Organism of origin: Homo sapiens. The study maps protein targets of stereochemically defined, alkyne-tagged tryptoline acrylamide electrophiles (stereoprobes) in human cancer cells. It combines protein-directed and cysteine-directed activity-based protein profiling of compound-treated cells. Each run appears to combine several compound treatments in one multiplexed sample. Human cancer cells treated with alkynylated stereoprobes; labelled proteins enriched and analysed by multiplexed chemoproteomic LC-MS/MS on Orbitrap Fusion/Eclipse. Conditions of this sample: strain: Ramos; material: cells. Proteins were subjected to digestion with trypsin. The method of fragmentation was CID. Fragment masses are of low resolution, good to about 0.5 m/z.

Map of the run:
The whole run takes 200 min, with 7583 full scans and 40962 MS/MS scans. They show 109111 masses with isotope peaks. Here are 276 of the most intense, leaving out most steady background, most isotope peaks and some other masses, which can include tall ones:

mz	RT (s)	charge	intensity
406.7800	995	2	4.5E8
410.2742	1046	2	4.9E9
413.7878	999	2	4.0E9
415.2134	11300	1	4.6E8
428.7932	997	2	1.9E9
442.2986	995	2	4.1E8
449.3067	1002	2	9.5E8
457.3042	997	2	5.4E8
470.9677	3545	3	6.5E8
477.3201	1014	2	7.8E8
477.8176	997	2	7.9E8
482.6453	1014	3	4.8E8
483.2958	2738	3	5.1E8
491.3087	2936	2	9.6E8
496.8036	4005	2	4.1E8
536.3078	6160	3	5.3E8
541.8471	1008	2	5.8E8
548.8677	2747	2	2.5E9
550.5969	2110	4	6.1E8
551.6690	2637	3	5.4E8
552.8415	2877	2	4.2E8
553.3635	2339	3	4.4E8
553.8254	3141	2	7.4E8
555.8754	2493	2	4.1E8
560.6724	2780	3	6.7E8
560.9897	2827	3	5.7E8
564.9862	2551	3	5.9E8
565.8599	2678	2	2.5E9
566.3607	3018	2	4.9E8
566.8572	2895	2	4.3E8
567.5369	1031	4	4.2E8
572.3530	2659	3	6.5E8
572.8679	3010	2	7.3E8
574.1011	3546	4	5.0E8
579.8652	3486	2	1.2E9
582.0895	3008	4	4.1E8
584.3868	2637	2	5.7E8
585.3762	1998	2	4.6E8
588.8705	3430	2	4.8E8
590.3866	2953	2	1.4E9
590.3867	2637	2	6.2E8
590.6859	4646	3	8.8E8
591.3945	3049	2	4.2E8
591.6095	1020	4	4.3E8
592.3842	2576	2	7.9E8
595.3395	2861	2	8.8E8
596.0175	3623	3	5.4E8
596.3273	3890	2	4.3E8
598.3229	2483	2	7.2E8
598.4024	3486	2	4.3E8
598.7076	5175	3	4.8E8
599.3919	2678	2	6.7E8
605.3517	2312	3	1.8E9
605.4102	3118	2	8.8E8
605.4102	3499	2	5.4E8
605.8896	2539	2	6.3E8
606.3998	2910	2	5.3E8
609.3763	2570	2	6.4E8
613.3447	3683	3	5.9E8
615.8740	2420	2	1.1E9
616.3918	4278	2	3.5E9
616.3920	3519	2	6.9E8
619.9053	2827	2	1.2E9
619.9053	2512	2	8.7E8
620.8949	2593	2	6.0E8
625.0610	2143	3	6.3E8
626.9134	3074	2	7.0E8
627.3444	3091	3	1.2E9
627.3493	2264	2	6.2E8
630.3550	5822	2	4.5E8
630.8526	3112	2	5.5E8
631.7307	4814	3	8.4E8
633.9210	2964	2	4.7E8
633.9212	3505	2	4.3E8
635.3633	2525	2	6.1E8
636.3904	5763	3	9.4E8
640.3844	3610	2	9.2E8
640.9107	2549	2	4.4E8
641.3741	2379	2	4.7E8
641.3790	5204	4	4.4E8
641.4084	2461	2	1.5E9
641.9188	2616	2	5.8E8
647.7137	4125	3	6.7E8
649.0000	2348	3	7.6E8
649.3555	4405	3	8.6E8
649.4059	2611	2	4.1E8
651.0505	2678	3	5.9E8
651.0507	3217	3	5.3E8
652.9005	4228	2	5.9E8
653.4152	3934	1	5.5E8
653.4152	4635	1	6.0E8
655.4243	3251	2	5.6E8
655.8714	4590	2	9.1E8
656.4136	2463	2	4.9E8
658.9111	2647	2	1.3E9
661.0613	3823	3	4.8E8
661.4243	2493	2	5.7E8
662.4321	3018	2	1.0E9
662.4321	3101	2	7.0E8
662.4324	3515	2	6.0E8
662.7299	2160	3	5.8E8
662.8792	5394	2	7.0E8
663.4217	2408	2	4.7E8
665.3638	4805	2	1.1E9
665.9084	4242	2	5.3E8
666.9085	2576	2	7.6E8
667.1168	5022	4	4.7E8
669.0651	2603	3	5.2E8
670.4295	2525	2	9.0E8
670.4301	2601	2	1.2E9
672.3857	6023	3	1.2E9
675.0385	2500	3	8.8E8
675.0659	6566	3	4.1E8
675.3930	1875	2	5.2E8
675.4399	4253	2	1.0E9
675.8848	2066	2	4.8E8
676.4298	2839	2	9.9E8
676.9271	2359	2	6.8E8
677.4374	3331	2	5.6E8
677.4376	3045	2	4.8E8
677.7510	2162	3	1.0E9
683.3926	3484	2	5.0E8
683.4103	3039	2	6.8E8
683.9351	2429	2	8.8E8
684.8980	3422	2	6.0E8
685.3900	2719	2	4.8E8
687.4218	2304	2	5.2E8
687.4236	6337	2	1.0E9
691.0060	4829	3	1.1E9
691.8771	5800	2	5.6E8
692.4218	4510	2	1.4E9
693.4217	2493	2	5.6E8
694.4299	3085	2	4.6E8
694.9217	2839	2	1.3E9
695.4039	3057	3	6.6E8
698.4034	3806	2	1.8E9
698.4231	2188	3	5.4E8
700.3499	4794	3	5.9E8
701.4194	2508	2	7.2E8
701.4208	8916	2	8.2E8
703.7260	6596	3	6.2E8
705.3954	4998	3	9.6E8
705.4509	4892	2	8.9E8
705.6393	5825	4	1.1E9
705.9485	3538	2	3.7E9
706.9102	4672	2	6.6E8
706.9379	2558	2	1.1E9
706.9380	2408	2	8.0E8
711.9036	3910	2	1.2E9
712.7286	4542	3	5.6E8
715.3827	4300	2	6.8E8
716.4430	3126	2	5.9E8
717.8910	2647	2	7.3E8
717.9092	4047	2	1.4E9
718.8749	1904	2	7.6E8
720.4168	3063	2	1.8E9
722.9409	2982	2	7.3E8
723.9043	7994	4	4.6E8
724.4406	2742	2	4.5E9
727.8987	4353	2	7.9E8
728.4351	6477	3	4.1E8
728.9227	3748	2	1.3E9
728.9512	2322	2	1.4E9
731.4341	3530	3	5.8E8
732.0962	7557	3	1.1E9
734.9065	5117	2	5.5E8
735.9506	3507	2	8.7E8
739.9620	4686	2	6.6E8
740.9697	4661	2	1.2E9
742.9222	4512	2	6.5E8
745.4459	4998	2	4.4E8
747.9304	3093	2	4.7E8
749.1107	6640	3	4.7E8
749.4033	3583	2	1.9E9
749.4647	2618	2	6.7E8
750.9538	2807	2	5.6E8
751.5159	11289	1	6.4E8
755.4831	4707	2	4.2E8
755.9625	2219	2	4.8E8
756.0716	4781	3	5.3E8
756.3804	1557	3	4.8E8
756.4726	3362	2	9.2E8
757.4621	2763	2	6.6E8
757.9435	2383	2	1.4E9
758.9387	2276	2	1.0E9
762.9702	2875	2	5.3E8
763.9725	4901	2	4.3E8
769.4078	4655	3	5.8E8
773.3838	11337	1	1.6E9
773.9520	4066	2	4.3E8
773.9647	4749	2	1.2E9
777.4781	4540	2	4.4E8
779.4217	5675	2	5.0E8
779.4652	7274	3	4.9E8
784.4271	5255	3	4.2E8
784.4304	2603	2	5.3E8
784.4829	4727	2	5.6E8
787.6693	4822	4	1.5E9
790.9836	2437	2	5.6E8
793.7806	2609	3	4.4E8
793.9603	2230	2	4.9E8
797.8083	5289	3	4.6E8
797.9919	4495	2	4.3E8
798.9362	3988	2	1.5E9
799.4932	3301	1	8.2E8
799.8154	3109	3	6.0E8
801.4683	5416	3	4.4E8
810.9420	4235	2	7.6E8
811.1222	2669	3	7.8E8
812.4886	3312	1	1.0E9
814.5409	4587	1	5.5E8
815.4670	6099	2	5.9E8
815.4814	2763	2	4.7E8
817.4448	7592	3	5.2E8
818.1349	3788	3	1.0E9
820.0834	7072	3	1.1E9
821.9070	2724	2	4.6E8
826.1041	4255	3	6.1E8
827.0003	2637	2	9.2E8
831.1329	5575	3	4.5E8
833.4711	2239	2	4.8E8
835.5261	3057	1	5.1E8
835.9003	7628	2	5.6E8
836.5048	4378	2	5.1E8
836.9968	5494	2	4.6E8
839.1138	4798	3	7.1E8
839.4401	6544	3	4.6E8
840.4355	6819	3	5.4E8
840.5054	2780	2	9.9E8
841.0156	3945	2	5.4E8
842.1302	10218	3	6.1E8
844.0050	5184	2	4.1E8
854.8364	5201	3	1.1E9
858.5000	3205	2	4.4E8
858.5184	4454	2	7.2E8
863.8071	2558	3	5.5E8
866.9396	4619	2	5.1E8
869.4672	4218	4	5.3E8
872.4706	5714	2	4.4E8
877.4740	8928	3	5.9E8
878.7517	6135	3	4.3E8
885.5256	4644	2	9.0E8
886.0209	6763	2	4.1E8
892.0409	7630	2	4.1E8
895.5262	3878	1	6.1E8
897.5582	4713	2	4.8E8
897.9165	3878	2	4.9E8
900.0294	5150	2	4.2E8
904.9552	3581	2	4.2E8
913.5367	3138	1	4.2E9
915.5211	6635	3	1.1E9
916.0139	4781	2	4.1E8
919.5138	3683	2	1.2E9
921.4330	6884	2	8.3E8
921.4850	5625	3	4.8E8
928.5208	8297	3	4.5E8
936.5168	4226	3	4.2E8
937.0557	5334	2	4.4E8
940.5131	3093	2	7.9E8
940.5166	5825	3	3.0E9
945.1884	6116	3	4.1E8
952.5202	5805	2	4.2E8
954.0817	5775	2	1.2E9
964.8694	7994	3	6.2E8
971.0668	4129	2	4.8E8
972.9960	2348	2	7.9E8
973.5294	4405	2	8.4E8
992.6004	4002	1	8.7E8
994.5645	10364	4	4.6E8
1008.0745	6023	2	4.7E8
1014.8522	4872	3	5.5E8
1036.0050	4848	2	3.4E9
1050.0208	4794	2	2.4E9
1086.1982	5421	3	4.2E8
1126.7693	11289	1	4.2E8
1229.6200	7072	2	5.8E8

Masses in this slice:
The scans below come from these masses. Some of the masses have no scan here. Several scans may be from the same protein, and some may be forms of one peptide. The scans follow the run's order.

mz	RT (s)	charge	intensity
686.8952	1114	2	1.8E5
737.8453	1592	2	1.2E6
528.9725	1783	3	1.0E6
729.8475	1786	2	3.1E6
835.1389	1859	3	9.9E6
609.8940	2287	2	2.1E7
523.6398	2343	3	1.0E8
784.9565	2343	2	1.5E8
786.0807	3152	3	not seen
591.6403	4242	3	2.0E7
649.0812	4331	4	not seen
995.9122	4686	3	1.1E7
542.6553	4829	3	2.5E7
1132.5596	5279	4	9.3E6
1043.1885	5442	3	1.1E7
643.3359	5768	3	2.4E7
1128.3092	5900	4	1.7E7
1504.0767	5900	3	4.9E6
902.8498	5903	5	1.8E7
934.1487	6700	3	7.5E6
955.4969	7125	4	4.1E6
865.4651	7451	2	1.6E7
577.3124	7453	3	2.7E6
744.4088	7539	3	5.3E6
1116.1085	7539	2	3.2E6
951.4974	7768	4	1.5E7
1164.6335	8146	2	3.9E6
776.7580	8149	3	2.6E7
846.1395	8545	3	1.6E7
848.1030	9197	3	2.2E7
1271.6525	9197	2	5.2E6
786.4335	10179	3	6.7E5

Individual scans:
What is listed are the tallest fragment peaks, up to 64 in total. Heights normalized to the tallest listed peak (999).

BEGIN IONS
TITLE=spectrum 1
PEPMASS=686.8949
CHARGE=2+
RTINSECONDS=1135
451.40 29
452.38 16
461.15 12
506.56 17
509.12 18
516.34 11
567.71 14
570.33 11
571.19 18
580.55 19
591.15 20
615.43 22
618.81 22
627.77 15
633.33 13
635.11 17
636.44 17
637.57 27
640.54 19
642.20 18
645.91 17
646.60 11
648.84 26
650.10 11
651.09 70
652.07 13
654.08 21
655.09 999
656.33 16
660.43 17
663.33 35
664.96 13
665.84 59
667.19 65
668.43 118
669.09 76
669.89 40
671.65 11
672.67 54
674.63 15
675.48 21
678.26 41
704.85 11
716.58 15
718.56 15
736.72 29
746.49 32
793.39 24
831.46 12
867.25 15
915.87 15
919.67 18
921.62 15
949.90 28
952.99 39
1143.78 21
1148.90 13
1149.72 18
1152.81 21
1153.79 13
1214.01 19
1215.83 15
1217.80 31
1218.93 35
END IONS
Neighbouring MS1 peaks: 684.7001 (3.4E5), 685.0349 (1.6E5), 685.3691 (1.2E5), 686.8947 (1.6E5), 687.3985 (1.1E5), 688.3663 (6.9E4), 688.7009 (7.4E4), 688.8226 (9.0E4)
Best match: (+304.21)-M(+15.99)QGVGEK(+304.21)
Match confidence: very likely
Not ruled out: none
Protein: Ubiquitin carboxyl-terminal hydrolase 22 (USP22, Q9UPT9)
Peaks accounted for: 451.40 y1, 678.26 precursor-18^2

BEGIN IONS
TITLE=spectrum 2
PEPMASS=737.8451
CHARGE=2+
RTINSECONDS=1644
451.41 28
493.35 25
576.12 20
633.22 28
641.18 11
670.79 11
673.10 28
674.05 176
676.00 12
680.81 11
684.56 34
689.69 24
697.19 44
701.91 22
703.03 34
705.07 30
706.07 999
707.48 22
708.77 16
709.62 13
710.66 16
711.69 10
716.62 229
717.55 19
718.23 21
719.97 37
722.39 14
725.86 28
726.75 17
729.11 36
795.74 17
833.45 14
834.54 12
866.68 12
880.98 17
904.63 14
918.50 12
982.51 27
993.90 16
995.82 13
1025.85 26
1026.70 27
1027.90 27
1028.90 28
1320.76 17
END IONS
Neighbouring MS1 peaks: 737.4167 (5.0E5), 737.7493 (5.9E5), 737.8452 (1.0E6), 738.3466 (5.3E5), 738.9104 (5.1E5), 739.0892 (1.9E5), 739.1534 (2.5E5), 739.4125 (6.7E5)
Best match: (+304.21)-QTWM(+15.99)DNM(+15.99)GR
Match confidence: very likely
Not ruled out: none
Protein: DNA topoisomerase 2-alpha (TOP2A, P11388)
Peaks accounted for: 493.35 y4, 982.51 b5, 729.11 precursor-18^2

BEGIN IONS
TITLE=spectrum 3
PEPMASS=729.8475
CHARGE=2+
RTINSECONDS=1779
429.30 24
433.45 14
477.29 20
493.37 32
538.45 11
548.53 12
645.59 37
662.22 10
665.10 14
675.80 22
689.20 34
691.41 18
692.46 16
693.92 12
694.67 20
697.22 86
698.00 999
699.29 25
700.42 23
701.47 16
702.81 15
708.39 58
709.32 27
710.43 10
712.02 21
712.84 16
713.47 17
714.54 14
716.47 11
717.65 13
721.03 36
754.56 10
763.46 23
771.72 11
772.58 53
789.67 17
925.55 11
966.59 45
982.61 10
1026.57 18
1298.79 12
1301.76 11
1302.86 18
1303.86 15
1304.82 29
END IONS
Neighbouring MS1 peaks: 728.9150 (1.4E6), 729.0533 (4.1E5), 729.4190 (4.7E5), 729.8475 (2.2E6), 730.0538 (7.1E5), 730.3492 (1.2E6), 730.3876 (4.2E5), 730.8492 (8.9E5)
Best match: (+304.21)-QTWMDNM(+15.99)GR
Match confidence: toss-up
Not ruled out: (+304.21)-QTWM(+15.99)DNMGR (toss-up)
Protein: DNA topoisomerase 2-alpha (TOP2A, P11388)
Peaks accounted for (first sequence): 493.37 y4, 966.59 b5, 721.03 precursor-18^2

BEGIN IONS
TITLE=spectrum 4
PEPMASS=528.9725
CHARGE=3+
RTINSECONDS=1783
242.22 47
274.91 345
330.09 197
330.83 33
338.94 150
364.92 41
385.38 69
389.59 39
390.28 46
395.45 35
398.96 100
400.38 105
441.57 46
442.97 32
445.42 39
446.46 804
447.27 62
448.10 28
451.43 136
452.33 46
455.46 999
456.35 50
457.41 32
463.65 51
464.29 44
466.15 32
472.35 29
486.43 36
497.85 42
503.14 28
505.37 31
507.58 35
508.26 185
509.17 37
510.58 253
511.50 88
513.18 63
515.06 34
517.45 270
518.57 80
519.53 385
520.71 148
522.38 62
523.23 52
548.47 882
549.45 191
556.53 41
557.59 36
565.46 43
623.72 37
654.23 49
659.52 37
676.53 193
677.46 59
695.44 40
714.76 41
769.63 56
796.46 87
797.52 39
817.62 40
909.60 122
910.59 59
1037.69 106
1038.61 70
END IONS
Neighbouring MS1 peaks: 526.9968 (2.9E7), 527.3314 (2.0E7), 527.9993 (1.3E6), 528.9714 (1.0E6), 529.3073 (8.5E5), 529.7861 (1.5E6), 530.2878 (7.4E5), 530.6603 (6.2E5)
Best match: (+304.21)-ENM(+15.99)TLQPK(+304.21)
Match confidence: near certain
Not ruled out: none
Protein: DNA topoisomerase 2-alpha (TOP2A, P11388) (or a close relative)
Peaks accounted for: 451.43 y1, 548.47 y2, 676.53 y3, 338.94 y3^2, 395.45 y4^2, 695.44 b3, 796.46 b4, 398.96 b4^2, 909.60 b5, 455.46 b5^2, 659.52 y3-17, 274.91 y2^2 or b2^2, 510.58 b6-18^2 or y6-18^2, 519.53 y6^2 or b6^2, 1037.69 y6 or b6, 452.33 y1 isotope, 549.45 y2 isotope, 797.52 b4 isotope, 910.59 b5 isotope

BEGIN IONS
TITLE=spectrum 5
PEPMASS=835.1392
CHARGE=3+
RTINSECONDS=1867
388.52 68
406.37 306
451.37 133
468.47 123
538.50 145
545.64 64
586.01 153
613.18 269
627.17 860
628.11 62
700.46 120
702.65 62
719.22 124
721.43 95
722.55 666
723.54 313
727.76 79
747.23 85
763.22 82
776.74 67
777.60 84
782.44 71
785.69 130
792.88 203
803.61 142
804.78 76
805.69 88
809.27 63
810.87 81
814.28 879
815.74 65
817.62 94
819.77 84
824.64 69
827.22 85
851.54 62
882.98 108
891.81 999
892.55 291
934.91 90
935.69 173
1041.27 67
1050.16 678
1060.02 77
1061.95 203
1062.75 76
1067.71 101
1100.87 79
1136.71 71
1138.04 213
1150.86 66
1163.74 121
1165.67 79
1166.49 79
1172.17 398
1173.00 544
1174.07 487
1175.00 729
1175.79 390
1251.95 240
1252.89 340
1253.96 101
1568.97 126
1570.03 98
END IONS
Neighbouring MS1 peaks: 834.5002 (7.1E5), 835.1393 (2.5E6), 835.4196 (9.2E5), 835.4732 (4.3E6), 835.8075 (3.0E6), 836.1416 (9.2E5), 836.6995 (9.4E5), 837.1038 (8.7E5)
Best match: (+304.21)-TPK(+304.21)PGYPSSEEPSSK(+304.21)
Match confidence: near certain
Not ruled out: none
Protein: Protein FAM193B (FAM193B, Q96PV7)
Peaks accounted for: 451.37 y1, 538.50 y2, 722.55 y4, 851.54 y5, 1067.71 y7, 1568.97 y12, 700.46 y14^3, 406.37 b1, 935.69 b3, 468.47 b3^2, 545.64 b5^2, 1252.89 b6, 627.17 b6^2, 719.22 b8^2, 827.22 b10^2, 891.81 b11^2, 1136.71 y8-18, 723.54 y4 isotope, 1253.96 b6 isotope, 1570.03 y12 isotope

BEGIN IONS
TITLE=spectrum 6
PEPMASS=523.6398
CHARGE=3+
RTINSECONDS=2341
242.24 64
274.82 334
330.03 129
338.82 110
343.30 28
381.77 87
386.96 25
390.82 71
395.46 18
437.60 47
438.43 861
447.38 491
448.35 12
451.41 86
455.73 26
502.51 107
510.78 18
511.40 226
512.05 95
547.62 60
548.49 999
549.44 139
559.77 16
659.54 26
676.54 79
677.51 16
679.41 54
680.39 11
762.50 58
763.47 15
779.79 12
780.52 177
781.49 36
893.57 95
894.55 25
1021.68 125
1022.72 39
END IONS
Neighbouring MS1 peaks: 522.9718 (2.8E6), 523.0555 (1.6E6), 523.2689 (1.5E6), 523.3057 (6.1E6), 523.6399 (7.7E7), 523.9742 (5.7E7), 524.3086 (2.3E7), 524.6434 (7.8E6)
Compared with scan 4, the neutral mass is about 16.00 Da lighter. The peaks in common include that scan's y1, y2, y3 and y3^2. Shifted by that mass, divided by the ion's charge: that scan's b3 to 679.41, b4 to 780.52, b4^2 to 390.82, b5 to 893.57, b5^2 to 447.38.
Best match: (+304.21)-ENMTLQPK(+304.21)
Match confidence: near certain
Not ruled out: none
Protein: DNA topoisomerase 2-alpha (TOP2A, P11388) (or a close relative)
Peaks accounted for: 451.41 y1, 548.49 y2, 676.54 y3, 338.82 y3^2, 679.41 b3, 780.52 b4, 390.82 b4^2, 893.57 b5, 447.38 b5^2, 659.54 y3-17, 762.50 b4-18, 381.77 b4-18^2, 438.43 b5-18^2, 274.82 y2^2 or b2^2, 502.51 b6-18^2 or y6-18^2, 511.40 y6^2 or b6^2, 1021.68 y6 or b6, 549.44 y2 isotope, 677.51 y3 isotope, 680.39 b3 isotope, 781.49 b4 isotope, 894.55 b5 isotope

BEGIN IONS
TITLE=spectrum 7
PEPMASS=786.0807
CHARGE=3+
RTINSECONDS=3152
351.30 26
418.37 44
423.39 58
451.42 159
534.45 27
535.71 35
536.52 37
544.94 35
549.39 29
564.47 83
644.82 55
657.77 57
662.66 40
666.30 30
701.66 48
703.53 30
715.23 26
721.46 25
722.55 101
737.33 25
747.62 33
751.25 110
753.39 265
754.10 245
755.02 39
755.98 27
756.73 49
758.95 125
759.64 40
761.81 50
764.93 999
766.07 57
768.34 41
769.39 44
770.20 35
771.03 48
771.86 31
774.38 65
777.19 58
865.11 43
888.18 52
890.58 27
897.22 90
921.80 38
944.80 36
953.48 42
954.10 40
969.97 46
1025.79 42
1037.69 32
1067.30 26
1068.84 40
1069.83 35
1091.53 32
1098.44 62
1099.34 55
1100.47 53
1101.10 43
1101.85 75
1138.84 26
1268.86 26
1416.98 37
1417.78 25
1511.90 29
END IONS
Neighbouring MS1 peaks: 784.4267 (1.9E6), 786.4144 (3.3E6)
Best match: (+304.21)-IMIM(+15.99)TDQDQDGSHIK(+304.21)
Match confidence: very likely
Not ruled out: none
Protein: DNA topoisomerase 2-alpha (TOP2A, P11388) (or a close relative)
Peaks accounted for: 451.42 y1, 564.47 y2, 701.66 y3, 544.94 y7^2, 774.38 y11^2, 969.97 y14^2, 418.37 b1, 549.39 b2, 662.66 b3, 1025.79 b6, 1268.86 b8, 1511.90 b10, 897.22 b13^2

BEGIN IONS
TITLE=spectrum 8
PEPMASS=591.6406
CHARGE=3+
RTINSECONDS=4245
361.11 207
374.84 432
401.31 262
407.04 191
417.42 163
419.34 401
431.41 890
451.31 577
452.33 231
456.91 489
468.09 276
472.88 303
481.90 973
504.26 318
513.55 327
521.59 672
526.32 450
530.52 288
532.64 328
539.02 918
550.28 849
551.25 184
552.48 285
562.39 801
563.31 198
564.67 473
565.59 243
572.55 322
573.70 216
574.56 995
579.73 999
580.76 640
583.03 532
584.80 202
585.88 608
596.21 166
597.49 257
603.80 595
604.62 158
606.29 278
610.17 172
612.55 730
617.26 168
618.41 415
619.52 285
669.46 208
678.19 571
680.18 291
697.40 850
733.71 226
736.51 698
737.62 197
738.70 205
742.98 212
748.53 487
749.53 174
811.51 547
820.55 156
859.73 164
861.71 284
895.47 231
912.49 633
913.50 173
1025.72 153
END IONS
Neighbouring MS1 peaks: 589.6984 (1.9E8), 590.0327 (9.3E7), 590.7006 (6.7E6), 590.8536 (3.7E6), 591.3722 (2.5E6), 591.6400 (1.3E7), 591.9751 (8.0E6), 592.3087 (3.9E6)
Best match: K(+304.21)EWLTNFMEDR
Match confidence: very likely
Not ruled out: none
Protein: DNA topoisomerase 2-alpha (TOP2A, P11388) (or a close relative)
Peaks accounted for: 419.34 y3, 550.28 y4, 697.40 y5, 811.51 y6, 912.49 y7, 456.91 y7^2, 513.55 y8^2, 606.29 y9^2, 562.39 b2, 748.53 b3, 374.84 b3^2, 861.71 b4, 431.41 b4^2, 481.90 b5^2, 539.02 b6^2, 612.55 b7^2, 678.19 b8^2, 895.47 y7-17, 597.49 y9-18^2, 585.88 precursor-18^3, 551.25 y4 isotope, 563.31 b2 isotope, 749.53 b3 isotope, 913.50 y7 isotope

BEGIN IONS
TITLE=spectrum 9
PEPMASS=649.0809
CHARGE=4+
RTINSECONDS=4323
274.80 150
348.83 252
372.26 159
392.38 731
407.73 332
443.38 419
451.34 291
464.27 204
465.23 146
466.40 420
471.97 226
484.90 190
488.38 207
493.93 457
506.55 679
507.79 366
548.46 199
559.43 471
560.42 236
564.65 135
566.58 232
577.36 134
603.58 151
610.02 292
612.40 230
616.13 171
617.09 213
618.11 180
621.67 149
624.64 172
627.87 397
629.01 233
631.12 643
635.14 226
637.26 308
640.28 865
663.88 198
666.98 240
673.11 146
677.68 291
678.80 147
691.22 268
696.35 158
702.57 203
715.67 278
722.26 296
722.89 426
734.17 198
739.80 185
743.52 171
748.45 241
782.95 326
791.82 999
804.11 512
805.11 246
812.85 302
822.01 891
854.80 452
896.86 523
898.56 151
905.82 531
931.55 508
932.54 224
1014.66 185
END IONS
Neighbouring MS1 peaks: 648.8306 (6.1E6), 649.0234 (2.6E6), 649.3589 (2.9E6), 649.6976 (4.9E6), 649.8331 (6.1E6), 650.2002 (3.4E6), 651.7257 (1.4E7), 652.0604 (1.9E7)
Best match: (+304.21)-MDVFSQNM(+15.99)FC(+57.02)AGHPSLK(+304.21)
Match confidence: very likely
Not ruled out: (+304.21)-M(+15.99)DVFSQNMFC(+57.02)AGHPSLK(+304.21) (long shot); (+304.21)-TGPMGHTYGFIDLDSHAEALR as its M+1 isotope (long shot)
Protein: Complement C1r subcomponent (C1R, P00736)
Peaks accounted for (first sequence): 451.34 y1, 748.45 y4, 471.97 y6^2, 791.82 y11^2, 637.26 b8^2, 854.80 b12^2

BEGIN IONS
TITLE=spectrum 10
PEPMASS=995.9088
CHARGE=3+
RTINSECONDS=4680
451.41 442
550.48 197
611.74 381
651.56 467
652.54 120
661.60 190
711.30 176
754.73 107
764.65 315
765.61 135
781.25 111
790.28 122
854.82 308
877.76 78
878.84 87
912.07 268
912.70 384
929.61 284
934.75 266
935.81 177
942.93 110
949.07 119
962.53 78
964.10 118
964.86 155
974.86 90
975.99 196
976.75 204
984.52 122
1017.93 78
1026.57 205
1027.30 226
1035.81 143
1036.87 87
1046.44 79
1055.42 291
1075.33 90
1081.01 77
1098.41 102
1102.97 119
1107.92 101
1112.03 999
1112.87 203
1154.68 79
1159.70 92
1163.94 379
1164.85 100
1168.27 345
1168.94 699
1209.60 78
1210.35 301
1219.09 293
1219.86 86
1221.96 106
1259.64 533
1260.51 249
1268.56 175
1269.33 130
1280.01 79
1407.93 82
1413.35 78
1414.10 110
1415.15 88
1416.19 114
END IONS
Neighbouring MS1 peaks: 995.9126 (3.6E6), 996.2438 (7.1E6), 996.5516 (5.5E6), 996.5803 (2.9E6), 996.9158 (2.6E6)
Best match: (+304.21)-K(+304.21)NAALDAQSAEDQTGLLTVK(+304.21)
Match confidence: near certain
Not ruled out: none
Protein: Zinc finger protein with KRAB and SCAN domains 4 (ZKSCAN4, Q969J2)
Peaks accounted for: 451.41 y1, 550.48 y2, 651.56 y3, 764.65 y4, 877.76 y5, 934.75 y6, 1035.81 y7, 1163.94 y8, 1407.93 y10, 1221.96 b6, 611.74 b6^2, 711.30 b8^2, 754.73 b9^2, 790.28 b10^2, 854.82 b11^2, 912.07 b12^2, 975.99 b13^2, 1026.57 b14^2, 1055.42 b15^2, 1112.03 b16^2, 1168.27 b17^2, 1219.09 b18^2, 1268.56 b19^2, 781.25 b10-18^2, 652.54 y3 isotope, 765.61 y4 isotope, 935.81 y6 isotope, 1036.87 y7 isotope, 1164.85 y8 isotope

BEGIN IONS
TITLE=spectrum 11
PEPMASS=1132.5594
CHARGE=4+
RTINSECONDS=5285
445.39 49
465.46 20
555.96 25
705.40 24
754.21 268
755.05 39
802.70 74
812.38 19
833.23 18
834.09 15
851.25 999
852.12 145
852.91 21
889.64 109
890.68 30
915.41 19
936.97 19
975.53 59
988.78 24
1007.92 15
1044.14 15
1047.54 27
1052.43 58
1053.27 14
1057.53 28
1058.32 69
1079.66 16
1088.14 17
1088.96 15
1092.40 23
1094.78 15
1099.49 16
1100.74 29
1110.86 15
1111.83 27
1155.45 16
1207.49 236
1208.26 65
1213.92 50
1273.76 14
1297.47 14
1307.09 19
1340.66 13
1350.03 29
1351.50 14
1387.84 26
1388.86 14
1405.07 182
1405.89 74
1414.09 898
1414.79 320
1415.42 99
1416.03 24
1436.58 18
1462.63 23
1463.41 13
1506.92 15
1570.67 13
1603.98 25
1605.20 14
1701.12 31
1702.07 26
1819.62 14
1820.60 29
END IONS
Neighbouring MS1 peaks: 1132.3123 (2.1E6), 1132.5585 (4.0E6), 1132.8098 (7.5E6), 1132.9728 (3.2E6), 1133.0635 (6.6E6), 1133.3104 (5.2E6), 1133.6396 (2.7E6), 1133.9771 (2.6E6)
Best match: (+304.21)-AAEAAASAYYNPGNPHN(+0.98)VYM(+15.99)PTSQPPPPPYYPPEDK(+304.21)
Match confidence: long shot
Not ruled out: (+304.21)-AAEAAASAYYNPGNPHNVYM(+15.99)PTSQPPPPPYYPPEDK(+304.21) as its M+1 isotope (long shot); (+304.21)-AAEAAASAYYNPGN(+0.98)PHNVYM(+15.99)PTSQPPPPPYYPPEDK(+304.21) (long shot); (+304.21)-AAEAAASAYYN(+0.98)PGNPHNVYM(+15.99)PTSQPPPPPYYPPEDK(+304.21) (long shot)
Protein: WW domain-binding protein 2 (WBP2, Q969T9)
Peaks accounted for (first sequence): 889.64 y5, 445.39 y5^2, 705.40 y9^2, 754.21 y10^2, 1603.98 y11, 802.70 y11^2, 851.25 y12^2, 1387.84 b11, 1207.49 b20^2, 1414.09 b24^2, 1405.07 b24-18^2, 890.68 y5 isotope, 1388.86 b11 isotope

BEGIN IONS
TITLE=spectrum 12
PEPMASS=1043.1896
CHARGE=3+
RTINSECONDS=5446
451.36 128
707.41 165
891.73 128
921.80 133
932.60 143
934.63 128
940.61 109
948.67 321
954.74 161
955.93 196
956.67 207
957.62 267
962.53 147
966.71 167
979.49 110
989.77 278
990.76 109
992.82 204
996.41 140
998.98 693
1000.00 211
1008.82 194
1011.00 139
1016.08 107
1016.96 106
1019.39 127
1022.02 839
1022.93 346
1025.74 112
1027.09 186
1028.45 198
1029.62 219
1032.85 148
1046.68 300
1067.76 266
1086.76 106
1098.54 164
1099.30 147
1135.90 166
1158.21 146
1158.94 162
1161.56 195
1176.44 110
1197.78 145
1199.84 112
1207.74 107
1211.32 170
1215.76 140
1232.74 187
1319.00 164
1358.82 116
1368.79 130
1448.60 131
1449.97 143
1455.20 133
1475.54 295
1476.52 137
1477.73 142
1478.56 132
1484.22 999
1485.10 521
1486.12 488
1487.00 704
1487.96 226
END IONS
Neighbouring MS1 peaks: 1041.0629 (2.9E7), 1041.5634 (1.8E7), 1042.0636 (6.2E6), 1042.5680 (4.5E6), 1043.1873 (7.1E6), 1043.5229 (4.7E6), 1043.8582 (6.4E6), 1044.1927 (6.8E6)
Best match: (+304.21)-SVSEALASFNGNREEADNPNTGIGAFR
Match confidence: very likely
Not ruled out: none
Protein: LIX1-like protein (LIX1L, Q8IVB5)
Peaks accounted for: 932.60 y9, 1046.68 y10, 1161.56 y11, 1232.74 y12, 966.71 y18^2, 1211.32 y23^2, 707.41 b4, 891.73 b6, 962.53 b7, 948.67 b15^2, 1098.54 b18^2, 1029.62 y10-17, 1215.76 y12-17

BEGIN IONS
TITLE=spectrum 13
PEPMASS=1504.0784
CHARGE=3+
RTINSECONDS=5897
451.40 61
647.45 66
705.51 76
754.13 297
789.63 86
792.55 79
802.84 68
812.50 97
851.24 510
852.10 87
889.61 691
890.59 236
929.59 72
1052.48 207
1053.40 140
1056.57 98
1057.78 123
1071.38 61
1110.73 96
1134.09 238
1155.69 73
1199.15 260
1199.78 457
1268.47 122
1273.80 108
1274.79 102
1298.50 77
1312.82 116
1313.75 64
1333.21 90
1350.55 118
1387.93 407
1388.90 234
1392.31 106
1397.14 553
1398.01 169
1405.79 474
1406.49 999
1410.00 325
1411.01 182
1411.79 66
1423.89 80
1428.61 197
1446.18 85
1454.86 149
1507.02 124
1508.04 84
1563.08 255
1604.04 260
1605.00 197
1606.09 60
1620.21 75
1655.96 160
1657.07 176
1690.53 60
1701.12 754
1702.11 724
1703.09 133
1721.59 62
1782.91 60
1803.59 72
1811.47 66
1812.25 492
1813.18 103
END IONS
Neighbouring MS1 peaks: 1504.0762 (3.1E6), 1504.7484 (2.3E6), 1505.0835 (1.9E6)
Best match: (+304.21)-AAEAAASAYYNPGNPHNVYMPTSQPPPPPYYPPEDK(+304.21)
Match confidence: very likely
Not ruled out: none
Protein: WW domain-binding protein 2 (WBP2, Q969T9)
Peaks accounted for: 451.40 y1, 792.55 y4, 889.61 y5, 1312.82 y8, 1410.00 y9, 705.51 y9^2, 1507.02 y10, 754.13 y10^2, 1604.04 y11, 802.84 y11^2, 1701.12 y12, 851.24 y12^2, 1057.78 y16^2, 1428.61 y22^2, 647.45 b4, 789.63 b6, 1110.73 b9, 1273.80 b10, 1387.93 b11, 1655.96 b14, 1052.48 b18^2, 1199.15 b20^2, 1298.50 b22^2, 1405.79 b24^2, 1811.47 b31^2, 929.59 b8-18, 1397.14 b24-18^2, 890.59 y5 isotope, 1274.79 b10 isotope, 1313.75 y8 isotope, 1388.90 b11 isotope, 1411.01 y9 isotope, 1508.04 y10 isotope, 1605.00 y11 isotope, 1657.07 b14 isotope, 1702.11 y12 isotope

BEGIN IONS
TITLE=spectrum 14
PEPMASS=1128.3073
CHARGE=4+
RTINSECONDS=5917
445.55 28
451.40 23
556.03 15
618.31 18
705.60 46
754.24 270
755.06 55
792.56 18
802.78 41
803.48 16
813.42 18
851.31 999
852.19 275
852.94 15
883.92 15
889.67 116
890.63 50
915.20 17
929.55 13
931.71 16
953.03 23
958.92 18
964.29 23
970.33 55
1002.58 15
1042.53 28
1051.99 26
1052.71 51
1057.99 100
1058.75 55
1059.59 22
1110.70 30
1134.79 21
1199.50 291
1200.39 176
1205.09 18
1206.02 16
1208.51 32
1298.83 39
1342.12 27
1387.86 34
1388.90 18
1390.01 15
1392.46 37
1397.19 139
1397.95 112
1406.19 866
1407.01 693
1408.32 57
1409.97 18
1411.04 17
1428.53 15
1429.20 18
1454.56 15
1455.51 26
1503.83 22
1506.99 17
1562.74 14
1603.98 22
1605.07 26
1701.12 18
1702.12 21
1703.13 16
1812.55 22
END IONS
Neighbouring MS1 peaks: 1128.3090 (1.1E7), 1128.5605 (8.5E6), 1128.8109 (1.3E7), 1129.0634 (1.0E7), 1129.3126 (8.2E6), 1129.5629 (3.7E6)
The same neutral mass as scan 13, in a different charge state and at about the same time. Shared peaks include that scan's y1, y5, y9^2, y10^2, y11, y11^2, y12^2 and y16^2.
Best match: (+304.21)-AAEAAASAYYNPGNPHNVYMPTSQPPPPPYYPPEDK(+304.21)
Match confidence: very likely
Not ruled out: none
Protein: WW domain-binding protein 2 (WBP2, Q969T9)
Peaks accounted for: 451.40 y1, 889.67 y5, 445.55 y5^2, 1052.71 y6, 705.60 y9^2, 754.24 y10^2, 1603.98 y11, 802.78 y11^2, 851.31 y12^2, 1057.99 y16^2, 1110.70 b9, 1387.86 b11, 1199.50 b20^2, 1342.12 b23^2, 890.63 y5 isotope, 1388.90 b11 isotope, 1605.07 y11 isotope

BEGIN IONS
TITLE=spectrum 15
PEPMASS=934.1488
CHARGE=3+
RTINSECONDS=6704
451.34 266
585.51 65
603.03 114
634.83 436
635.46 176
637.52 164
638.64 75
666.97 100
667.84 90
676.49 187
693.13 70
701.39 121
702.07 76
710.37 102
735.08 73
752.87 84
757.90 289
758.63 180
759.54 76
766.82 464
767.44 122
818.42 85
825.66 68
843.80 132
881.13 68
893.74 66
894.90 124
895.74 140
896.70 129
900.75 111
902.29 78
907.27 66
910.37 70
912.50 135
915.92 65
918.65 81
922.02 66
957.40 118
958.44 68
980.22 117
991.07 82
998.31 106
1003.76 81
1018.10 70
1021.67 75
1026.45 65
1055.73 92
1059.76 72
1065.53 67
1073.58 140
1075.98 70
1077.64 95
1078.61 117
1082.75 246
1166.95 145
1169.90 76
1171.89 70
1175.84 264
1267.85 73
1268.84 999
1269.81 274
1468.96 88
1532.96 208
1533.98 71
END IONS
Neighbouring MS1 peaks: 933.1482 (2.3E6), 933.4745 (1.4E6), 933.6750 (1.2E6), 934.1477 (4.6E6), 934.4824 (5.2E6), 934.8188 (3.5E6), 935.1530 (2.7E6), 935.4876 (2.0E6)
Best match: NK(+304.21)QEM(+15.99)AFYSLPEFEEWK(+304.21)
Match confidence: near certain
Not ruled out: none
Protein: DNA topoisomerase 2-alpha (TOP2A, P11388)
Peaks accounted for: 451.34 y1, 637.52 y2, 895.74 y4, 1171.89 y6, 1268.84 y7, 634.83 y7^2, 1468.96 y9, 735.08 y9^2, 1169.90 b7, 585.51 b7^2, 666.97 b8^2, 710.37 b9^2, 1532.96 b10, 1018.10 b14^2, 1082.75 b15^2, 1175.84 b16^2, 881.13 y11-18^2, 1166.95 b16-18^2, 766.82 y3 or b10^2, 638.64 y2 isotope, 1269.81 y7 isotope, 1533.98 b10 isotope

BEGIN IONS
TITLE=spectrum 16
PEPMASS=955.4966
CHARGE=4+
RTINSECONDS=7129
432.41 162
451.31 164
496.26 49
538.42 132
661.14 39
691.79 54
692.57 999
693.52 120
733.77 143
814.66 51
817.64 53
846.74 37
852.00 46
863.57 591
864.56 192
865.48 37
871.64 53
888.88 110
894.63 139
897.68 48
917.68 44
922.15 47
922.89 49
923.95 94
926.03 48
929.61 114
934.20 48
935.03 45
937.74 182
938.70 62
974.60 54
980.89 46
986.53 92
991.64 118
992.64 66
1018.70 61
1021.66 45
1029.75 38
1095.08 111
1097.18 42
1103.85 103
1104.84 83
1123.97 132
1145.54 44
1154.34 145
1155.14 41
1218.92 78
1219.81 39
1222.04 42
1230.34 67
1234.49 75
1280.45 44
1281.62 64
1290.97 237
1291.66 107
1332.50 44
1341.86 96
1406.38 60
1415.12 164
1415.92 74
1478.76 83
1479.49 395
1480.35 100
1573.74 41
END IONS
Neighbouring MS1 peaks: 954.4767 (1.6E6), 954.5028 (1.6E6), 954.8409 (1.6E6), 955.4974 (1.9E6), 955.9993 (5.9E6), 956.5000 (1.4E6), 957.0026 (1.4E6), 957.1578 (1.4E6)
Best match: (+304.21)-AGEM(+15.99)ELK(+304.21)PFNGEDYTC(+57.02)ITFQPDLSK(+304.21)
Match confidence: near certain
Not ruled out: none
Protein: DNA topoisomerase 2-alpha (TOP2A, P11388)
Peaks accounted for: 451.31 y1, 538.42 y2, 863.57 y5, 432.41 y5^2, 991.64 y6, 888.88 y12^2, 1218.92 y18^2, 692.57 b7^2, 814.66 b9^2, 871.64 b10^2, 1103.85 b14^2, 1154.34 b15^2, 1290.97 b17^2, 1415.12 b19^2, 1478.76 b20^2, 974.60 y6-17, 937.74 y13-18^2, 864.56 y5 isotope, 992.64 y6 isotope

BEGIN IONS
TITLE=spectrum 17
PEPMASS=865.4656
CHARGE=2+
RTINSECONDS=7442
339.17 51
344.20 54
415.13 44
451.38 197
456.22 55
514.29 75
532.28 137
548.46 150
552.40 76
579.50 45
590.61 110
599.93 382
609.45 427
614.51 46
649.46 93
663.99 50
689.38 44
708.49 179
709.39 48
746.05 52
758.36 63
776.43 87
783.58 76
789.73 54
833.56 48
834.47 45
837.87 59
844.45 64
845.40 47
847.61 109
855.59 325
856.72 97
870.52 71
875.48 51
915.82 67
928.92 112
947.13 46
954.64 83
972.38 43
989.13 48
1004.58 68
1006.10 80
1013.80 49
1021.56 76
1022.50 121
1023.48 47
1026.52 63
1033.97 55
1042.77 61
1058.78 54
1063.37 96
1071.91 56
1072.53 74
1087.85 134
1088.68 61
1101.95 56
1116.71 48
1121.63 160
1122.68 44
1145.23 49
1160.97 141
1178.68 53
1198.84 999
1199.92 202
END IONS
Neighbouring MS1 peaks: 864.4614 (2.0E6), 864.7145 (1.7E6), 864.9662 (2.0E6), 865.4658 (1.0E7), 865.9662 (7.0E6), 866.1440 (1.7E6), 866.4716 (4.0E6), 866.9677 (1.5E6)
Best match: EDGMVPFVFVGTK(+304.21)
Match confidence: near certain
Not ruled out: none
Protein: RNA-binding protein FXR1 (FXR1, P51114)
Peaks accounted for: 451.38 y1, 552.40 y2, 609.45 y3, 708.49 y4, 855.59 y5, 954.64 y6, 1198.84 y8, 599.93 y8^2, 649.46 y9^2, 532.28 b5, 776.43 b7, 875.48 b8, 1022.50 b9, 1121.63 b10, 1178.68 b11, 415.13 b4-18, 514.29 b5-18, 758.36 b7-18, 1004.58 b9-18, 709.39 y4 isotope, 1023.48 b9 isotope, 1122.68 b10 isotope, 1199.92 y8 isotope

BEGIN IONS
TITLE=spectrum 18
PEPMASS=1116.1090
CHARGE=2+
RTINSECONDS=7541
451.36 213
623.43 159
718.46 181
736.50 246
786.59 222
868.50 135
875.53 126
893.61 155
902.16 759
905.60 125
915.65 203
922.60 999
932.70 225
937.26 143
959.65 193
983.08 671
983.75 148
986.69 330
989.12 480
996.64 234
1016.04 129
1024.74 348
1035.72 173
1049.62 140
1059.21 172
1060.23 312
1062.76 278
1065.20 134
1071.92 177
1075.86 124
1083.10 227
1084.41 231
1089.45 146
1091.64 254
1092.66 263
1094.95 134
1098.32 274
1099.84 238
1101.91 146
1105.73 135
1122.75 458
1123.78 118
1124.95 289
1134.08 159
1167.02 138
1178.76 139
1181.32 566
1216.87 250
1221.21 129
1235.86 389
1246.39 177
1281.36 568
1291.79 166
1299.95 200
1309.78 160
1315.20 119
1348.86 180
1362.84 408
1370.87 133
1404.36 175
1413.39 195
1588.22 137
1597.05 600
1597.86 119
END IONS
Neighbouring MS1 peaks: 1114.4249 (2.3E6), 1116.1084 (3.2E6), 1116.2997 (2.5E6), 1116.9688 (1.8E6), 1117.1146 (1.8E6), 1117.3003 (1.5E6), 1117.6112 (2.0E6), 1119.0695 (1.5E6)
Best match: VTIDPENNLISIWNNGK(+304.21)
Match confidence: near certain
Not ruled out: none
Protein: DNA topoisomerase 2-alpha (TOP2A, P11388)
Peaks accounted for: 451.36 y1, 736.50 y4, 922.60 y5, 1035.72 y6, 1122.75 y7, 1235.86 y8, 1348.86 y9, 902.16 y13^2, 959.65 y14^2, 996.64 b9, 1309.78 b12, 718.46 y4-18, 905.60 y5-17, 1105.73 y7-17, 1091.64 b10-18, 1092.66 b10-17, 1178.76 b11-18, 1291.79 b12-18, 1123.78 y7 isotope

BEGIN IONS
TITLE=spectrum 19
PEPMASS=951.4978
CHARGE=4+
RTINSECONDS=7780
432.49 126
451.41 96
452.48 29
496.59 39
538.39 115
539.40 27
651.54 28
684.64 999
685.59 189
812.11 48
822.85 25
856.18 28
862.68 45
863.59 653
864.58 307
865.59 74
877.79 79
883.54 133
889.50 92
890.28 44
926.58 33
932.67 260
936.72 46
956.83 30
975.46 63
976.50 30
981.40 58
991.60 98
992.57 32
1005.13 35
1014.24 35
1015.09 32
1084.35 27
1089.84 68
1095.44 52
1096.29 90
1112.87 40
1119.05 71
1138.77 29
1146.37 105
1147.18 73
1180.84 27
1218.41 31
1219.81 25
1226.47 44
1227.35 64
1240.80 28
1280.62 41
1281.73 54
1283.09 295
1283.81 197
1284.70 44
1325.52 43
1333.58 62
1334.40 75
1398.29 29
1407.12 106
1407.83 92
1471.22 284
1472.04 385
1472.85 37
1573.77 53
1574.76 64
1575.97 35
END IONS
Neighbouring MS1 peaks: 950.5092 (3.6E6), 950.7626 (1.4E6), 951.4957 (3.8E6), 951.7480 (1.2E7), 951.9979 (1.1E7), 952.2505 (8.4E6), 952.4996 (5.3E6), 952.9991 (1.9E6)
Compared with scan 16, the neutral mass is about 16.00 Da lighter. Recurring here: scan 16's y1, y2, y5, y5^2 and y6. Moved by the same mass, divided by the ion's charge: scan 16's b7^2 to 684.64, b15^2 to 1146.37, b17^2 to 1283.09, b19^2 to 1407.12, b20^2 to 1471.22.
Best match: (+304.21)-AGEMELK(+304.21)PFNGEDYTC(+57.02)ITFQPDLSK(+304.21)
Match confidence: near certain
Not ruled out: none
Protein: DNA topoisomerase 2-alpha (TOP2A, P11388)
Peaks accounted for: 451.41 y1, 538.39 y2, 651.54 y3, 863.59 y5, 432.49 y5^2, 991.60 y6, 1138.77 y7, 684.64 b7^2, 1014.24 b13^2, 1146.37 b15^2, 1283.09 b17^2, 1407.12 b19^2, 1471.22 b20^2, 452.48 y1 isotope, 539.40 y2 isotope, 864.58 y5 isotope, 992.57 y6 isotope

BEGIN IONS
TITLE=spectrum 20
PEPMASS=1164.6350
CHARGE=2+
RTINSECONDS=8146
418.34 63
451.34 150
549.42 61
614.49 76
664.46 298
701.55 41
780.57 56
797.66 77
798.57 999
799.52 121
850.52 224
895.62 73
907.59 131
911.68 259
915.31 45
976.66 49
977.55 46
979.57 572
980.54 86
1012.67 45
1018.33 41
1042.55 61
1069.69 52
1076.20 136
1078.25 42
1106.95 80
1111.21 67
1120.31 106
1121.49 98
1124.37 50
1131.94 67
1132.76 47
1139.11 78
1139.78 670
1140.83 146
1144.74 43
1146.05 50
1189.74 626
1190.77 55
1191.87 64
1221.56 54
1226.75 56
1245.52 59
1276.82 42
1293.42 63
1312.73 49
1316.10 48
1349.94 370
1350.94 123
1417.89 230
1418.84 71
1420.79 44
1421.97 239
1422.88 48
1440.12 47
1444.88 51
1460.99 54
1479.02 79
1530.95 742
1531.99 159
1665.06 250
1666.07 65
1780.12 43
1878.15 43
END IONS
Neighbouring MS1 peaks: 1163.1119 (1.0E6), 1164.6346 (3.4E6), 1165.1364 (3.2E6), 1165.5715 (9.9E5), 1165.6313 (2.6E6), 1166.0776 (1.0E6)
Best match: (+304.21)-LMDGEEPLPMLPSYK(+304.21)
Match confidence: near certain
Not ruled out: none
Protein: DNA topoisomerase 2-alpha (TOP2A, P11388)
Peaks accounted for: 451.34 y1, 614.49 y2, 701.55 y3, 798.57 y4, 911.68 y5, 1139.78 y7, 1349.94 y9, 1479.02 y10, 1665.06 y12, 1780.12 y13, 418.34 b1, 549.42 b2, 664.46 b3, 850.52 b5, 979.57 b6, 1189.74 b8, 1417.89 b10, 1530.95 b11, 1878.15 b14, 780.57 y4-18, 1460.99 y10-18, 799.52 y4 isotope, 980.54 b6 isotope, 1140.83 y7 isotope, 1190.77 b8 isotope, 1350.94 y9 isotope, 1418.84 b10 isotope, 1531.99 b11 isotope, 1666.07 y12 isotope

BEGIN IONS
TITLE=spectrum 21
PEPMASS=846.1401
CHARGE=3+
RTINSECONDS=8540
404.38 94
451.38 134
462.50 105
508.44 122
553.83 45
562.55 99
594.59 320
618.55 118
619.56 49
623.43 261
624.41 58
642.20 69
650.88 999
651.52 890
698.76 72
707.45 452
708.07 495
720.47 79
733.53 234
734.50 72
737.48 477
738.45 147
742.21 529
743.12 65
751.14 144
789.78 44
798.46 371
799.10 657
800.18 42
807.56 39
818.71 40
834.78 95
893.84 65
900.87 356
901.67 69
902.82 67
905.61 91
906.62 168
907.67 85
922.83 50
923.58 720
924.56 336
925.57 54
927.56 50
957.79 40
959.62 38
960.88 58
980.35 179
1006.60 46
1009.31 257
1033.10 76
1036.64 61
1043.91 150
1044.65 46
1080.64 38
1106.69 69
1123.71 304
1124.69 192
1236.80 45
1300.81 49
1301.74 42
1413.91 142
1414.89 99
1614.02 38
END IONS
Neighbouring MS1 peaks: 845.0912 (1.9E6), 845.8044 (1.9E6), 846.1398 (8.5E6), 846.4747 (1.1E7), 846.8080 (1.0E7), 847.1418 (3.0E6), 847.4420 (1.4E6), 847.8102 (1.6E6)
Best match: (+304.21)-VTIDPENNLISIWNN(+0.98)GK(+304.21)
Match confidence: near certain
Not ruled out: none
Protein: DNA topoisomerase 2-alpha (TOP2A, P11388)
Peaks accounted for: 451.38 y1, 508.44 y2, 623.43 y3, 737.48 y4, 923.58 y5, 462.50 y5^2, 1036.64 y6, 1123.71 y7, 562.55 y7^2, 1236.80 y8, 789.78 y11^2, 404.38 b1, 618.55 b3, 733.53 b4, 959.62 b6, 594.59 b8^2, 1300.81 b9, 650.88 b9^2, 1413.91 b10, 707.45 b10^2, 751.14 b11^2, 1614.02 b12, 807.56 b12^2, 900.87 b13^2, 957.79 b14^2, 1043.91 b16^2, 720.47 y4-17, 905.61 y5-18, 906.62 y5-17, 1106.69 y7-17, 742.21 b11-18^2, 798.46 b12-18^2, 619.56 b3 isotope, 624.41 y3 isotope, 734.50 b4 isotope, 738.45 y4 isotope, 907.67 y5-17 isotope, 924.56 y5 isotope, 1124.69 y7 isotope, 1301.74 b9 isotope, 1414.89 b10 isotope

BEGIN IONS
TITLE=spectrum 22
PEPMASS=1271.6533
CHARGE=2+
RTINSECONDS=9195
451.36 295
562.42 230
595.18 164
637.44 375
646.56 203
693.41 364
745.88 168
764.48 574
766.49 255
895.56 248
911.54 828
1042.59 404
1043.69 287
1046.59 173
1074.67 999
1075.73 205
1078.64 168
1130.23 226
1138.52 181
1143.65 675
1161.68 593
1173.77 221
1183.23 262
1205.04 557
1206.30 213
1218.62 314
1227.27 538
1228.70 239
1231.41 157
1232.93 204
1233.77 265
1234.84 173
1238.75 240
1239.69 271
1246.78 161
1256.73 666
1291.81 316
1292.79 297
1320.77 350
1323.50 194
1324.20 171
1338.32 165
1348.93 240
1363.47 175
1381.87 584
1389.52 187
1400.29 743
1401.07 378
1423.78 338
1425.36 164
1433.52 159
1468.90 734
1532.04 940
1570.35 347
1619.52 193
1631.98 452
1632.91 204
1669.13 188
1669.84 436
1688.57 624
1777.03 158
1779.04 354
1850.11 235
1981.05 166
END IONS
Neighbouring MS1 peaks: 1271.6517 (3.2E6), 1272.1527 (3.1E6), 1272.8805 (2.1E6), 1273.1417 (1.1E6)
Against scan 15, this peptide measures about 258.13 Da lighter. Shared peaks include scan 15's y1, y2, y4 and y9. Moved by the same mass: scan 15's b7 to 911.54 (b5 here).
Best match: (+304.21)-QEMAFYSLPEFEEWK(+304.21)
Match confidence: near certain
Not ruled out: none
Protein: DNA topoisomerase 2-alpha (TOP2A, P11388)
Peaks accounted for: 451.36 y1, 637.44 y2, 766.49 y3, 895.56 y4, 1042.59 y5, 1381.87 y8, 1468.90 y9, 1631.98 y10, 1779.04 y11, 1850.11 y12, 1981.05 y13, 562.42 b2, 693.41 b3, 764.48 b4, 911.54 b5, 1074.67 b6, 1161.68 b7, 1777.03 b12, 1143.65 b7-18, 1256.73 b8-18, 1246.78 a8, 1046.59 a6 or y14-18^2, 1043.69 y5 isotope, 1075.73 b6 isotope, 1632.91 y10 isotope

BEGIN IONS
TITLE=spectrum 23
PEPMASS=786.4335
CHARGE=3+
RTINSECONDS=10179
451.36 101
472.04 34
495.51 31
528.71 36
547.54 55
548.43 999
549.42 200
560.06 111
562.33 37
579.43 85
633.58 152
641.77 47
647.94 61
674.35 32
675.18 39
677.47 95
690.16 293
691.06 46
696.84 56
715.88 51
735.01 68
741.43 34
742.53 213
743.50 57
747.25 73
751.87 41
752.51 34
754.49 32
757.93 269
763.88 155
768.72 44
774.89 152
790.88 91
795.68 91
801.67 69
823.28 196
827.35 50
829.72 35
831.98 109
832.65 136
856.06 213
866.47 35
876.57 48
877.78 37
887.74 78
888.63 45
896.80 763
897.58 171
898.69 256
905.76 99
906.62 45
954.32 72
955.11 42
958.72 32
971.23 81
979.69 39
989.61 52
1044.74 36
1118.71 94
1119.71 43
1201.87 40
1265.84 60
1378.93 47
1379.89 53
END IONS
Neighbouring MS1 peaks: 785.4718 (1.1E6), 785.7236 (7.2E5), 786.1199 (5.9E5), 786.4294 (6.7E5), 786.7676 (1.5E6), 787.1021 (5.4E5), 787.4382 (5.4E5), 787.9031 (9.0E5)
Best match: (+304.21)-DVDELLEFINSTEPK(+304.21)
Match confidence: near certain
Not ruled out: none
Protein: Protein FAM193B (FAM193B, Q96PV7)
Peaks accounted for: 451.36 y1, 548.43 y2, 677.47 y3, 979.69 y6, 741.43 y10^2, 876.57 b5, 989.61 b6, 1118.71 b7, 560.06 b7^2, 1265.84 b8, 633.58 b8^2, 1378.93 b9, 690.16 b9^2, 790.88 b11^2, 905.76 b13^2, 831.98 b12-18^2, 896.80 b13-18^2, 549.42 y2 isotope, 1119.71 b7 isotope

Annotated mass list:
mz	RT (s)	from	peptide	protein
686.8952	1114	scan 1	(+304.21)-M(+15.99)QGVGEK(+304.21)	USP22
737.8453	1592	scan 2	(+304.21)-QTWM(+15.99)DNM(+15.99)GR	TOP2A
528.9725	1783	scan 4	(+304.21)-ENM(+15.99)TLQPK(+304.21)	TOP2A (or a close relative)
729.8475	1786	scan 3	(+304.21)-QTWMDNM(+15.99)GR (site uncertain)	TOP2A
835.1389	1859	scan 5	(+304.21)-TPK(+304.21)PGYPSSEEPSSK(+304.21)	FAM193B
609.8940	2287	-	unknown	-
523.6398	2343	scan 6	(+304.21)-ENMTLQPK(+304.21)	TOP2A (or a close relative)
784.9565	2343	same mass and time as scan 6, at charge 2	(+304.21)-ENMTLQPK(+304.21)	TOP2A (or a close relative)
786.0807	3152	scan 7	(+304.21)-IMIM(+15.99)TDQDQDGSHIK(+304.21)	TOP2A (or a close relative)
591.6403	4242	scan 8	K(+304.21)EWLTNFMEDR	TOP2A (or a close relative)
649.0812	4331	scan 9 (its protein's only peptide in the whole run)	(+304.21)-MDVFSQNM(+15.99)FC(+57.02)AGHPSLK(+304.21) (modification uncertain)	C1R (rests on one peptide)
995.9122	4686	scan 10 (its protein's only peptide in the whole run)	(+304.21)-K(+304.21)NAALDAQSAEDQTGLLTVK(+304.21)	ZKSCAN4 (rests on one peptide)
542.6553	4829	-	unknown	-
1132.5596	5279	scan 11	(+304.21)-AAEAAASAYYNPGNPHN(+0.98)VYM(+15.99)PTSQPPPPPYYPPEDK(+304.21) (modification uncertain)	WBP2
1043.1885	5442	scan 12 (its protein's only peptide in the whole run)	(+304.21)-SVSEALASFNGNREEADNPNTGIGAFR	LIX1L (rests on one peptide)
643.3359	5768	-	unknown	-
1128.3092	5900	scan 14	(+304.21)-AAEAAASAYYNPGNPHNVYMPTSQPPPPPYYPPEDK(+304.21)	WBP2
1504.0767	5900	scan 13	(+304.21)-AAEAAASAYYNPGNPHNVYMPTSQPPPPPYYPPEDK(+304.21)	WBP2
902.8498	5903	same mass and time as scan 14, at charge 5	(+304.21)-AAEAAASAYYNPGNPHNVYMPTSQPPPPPYYPPEDK(+304.21)	WBP2
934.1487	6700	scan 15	NK(+304.21)QEM(+15.99)AFYSLPEFEEWK(+304.21)	TOP2A
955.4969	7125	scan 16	(+304.21)-AGEM(+15.99)ELK(+304.21)PFNGEDYTC(+57.02)ITFQPDLSK(+304.21)	TOP2A
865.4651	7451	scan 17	EDGMVPFVFVGTK(+304.21)	FXR1
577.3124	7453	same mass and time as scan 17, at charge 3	EDGMVPFVFVGTK(+304.21)	FXR1
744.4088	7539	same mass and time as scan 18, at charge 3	VTIDPENNLISIWNNGK(+304.21)	TOP2A
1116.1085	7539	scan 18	VTIDPENNLISIWNNGK(+304.21)	TOP2A
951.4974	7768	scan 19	(+304.21)-AGEMELK(+304.21)PFNGEDYTC(+57.02)ITFQPDLSK(+304.21)	TOP2A
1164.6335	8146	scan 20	(+304.21)-LMDGEEPLPMLPSYK(+304.21)	TOP2A
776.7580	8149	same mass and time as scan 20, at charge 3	(+304.21)-LMDGEEPLPMLPSYK(+304.21)	TOP2A
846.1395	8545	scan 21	(+304.21)-VTIDPENNLISIWNN(+0.98)GK(+304.21)	TOP2A
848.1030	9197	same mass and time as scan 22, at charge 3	(+304.21)-QEMAFYSLPEFEEWK(+304.21)	TOP2A
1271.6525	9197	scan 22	(+304.21)-QEMAFYSLPEFEEWK(+304.21)	TOP2A
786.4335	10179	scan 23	(+304.21)-DVDELLEFINSTEPK(+304.21)	FAM193B

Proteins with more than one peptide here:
- Scans 2, 3, 4, 6, 7, 8, 15, 16, 18, 19, 20, 21 and 22: 9 peptides of DNA topoisomerase 2-alpha (TOP2A, P11388). These scans cover residues 107-123, 192-225, 379-386, 536-550, 583-599, 662-672 and 879-893 of its 1531 residues. 3 of the peptides could also come from a close relative.
- Scans 5 and 23: 2 peptides of Protein FAM193B (FAM193B, Q96PV7). These scans cover residues 473-487 and 681-695 of its 902 residues.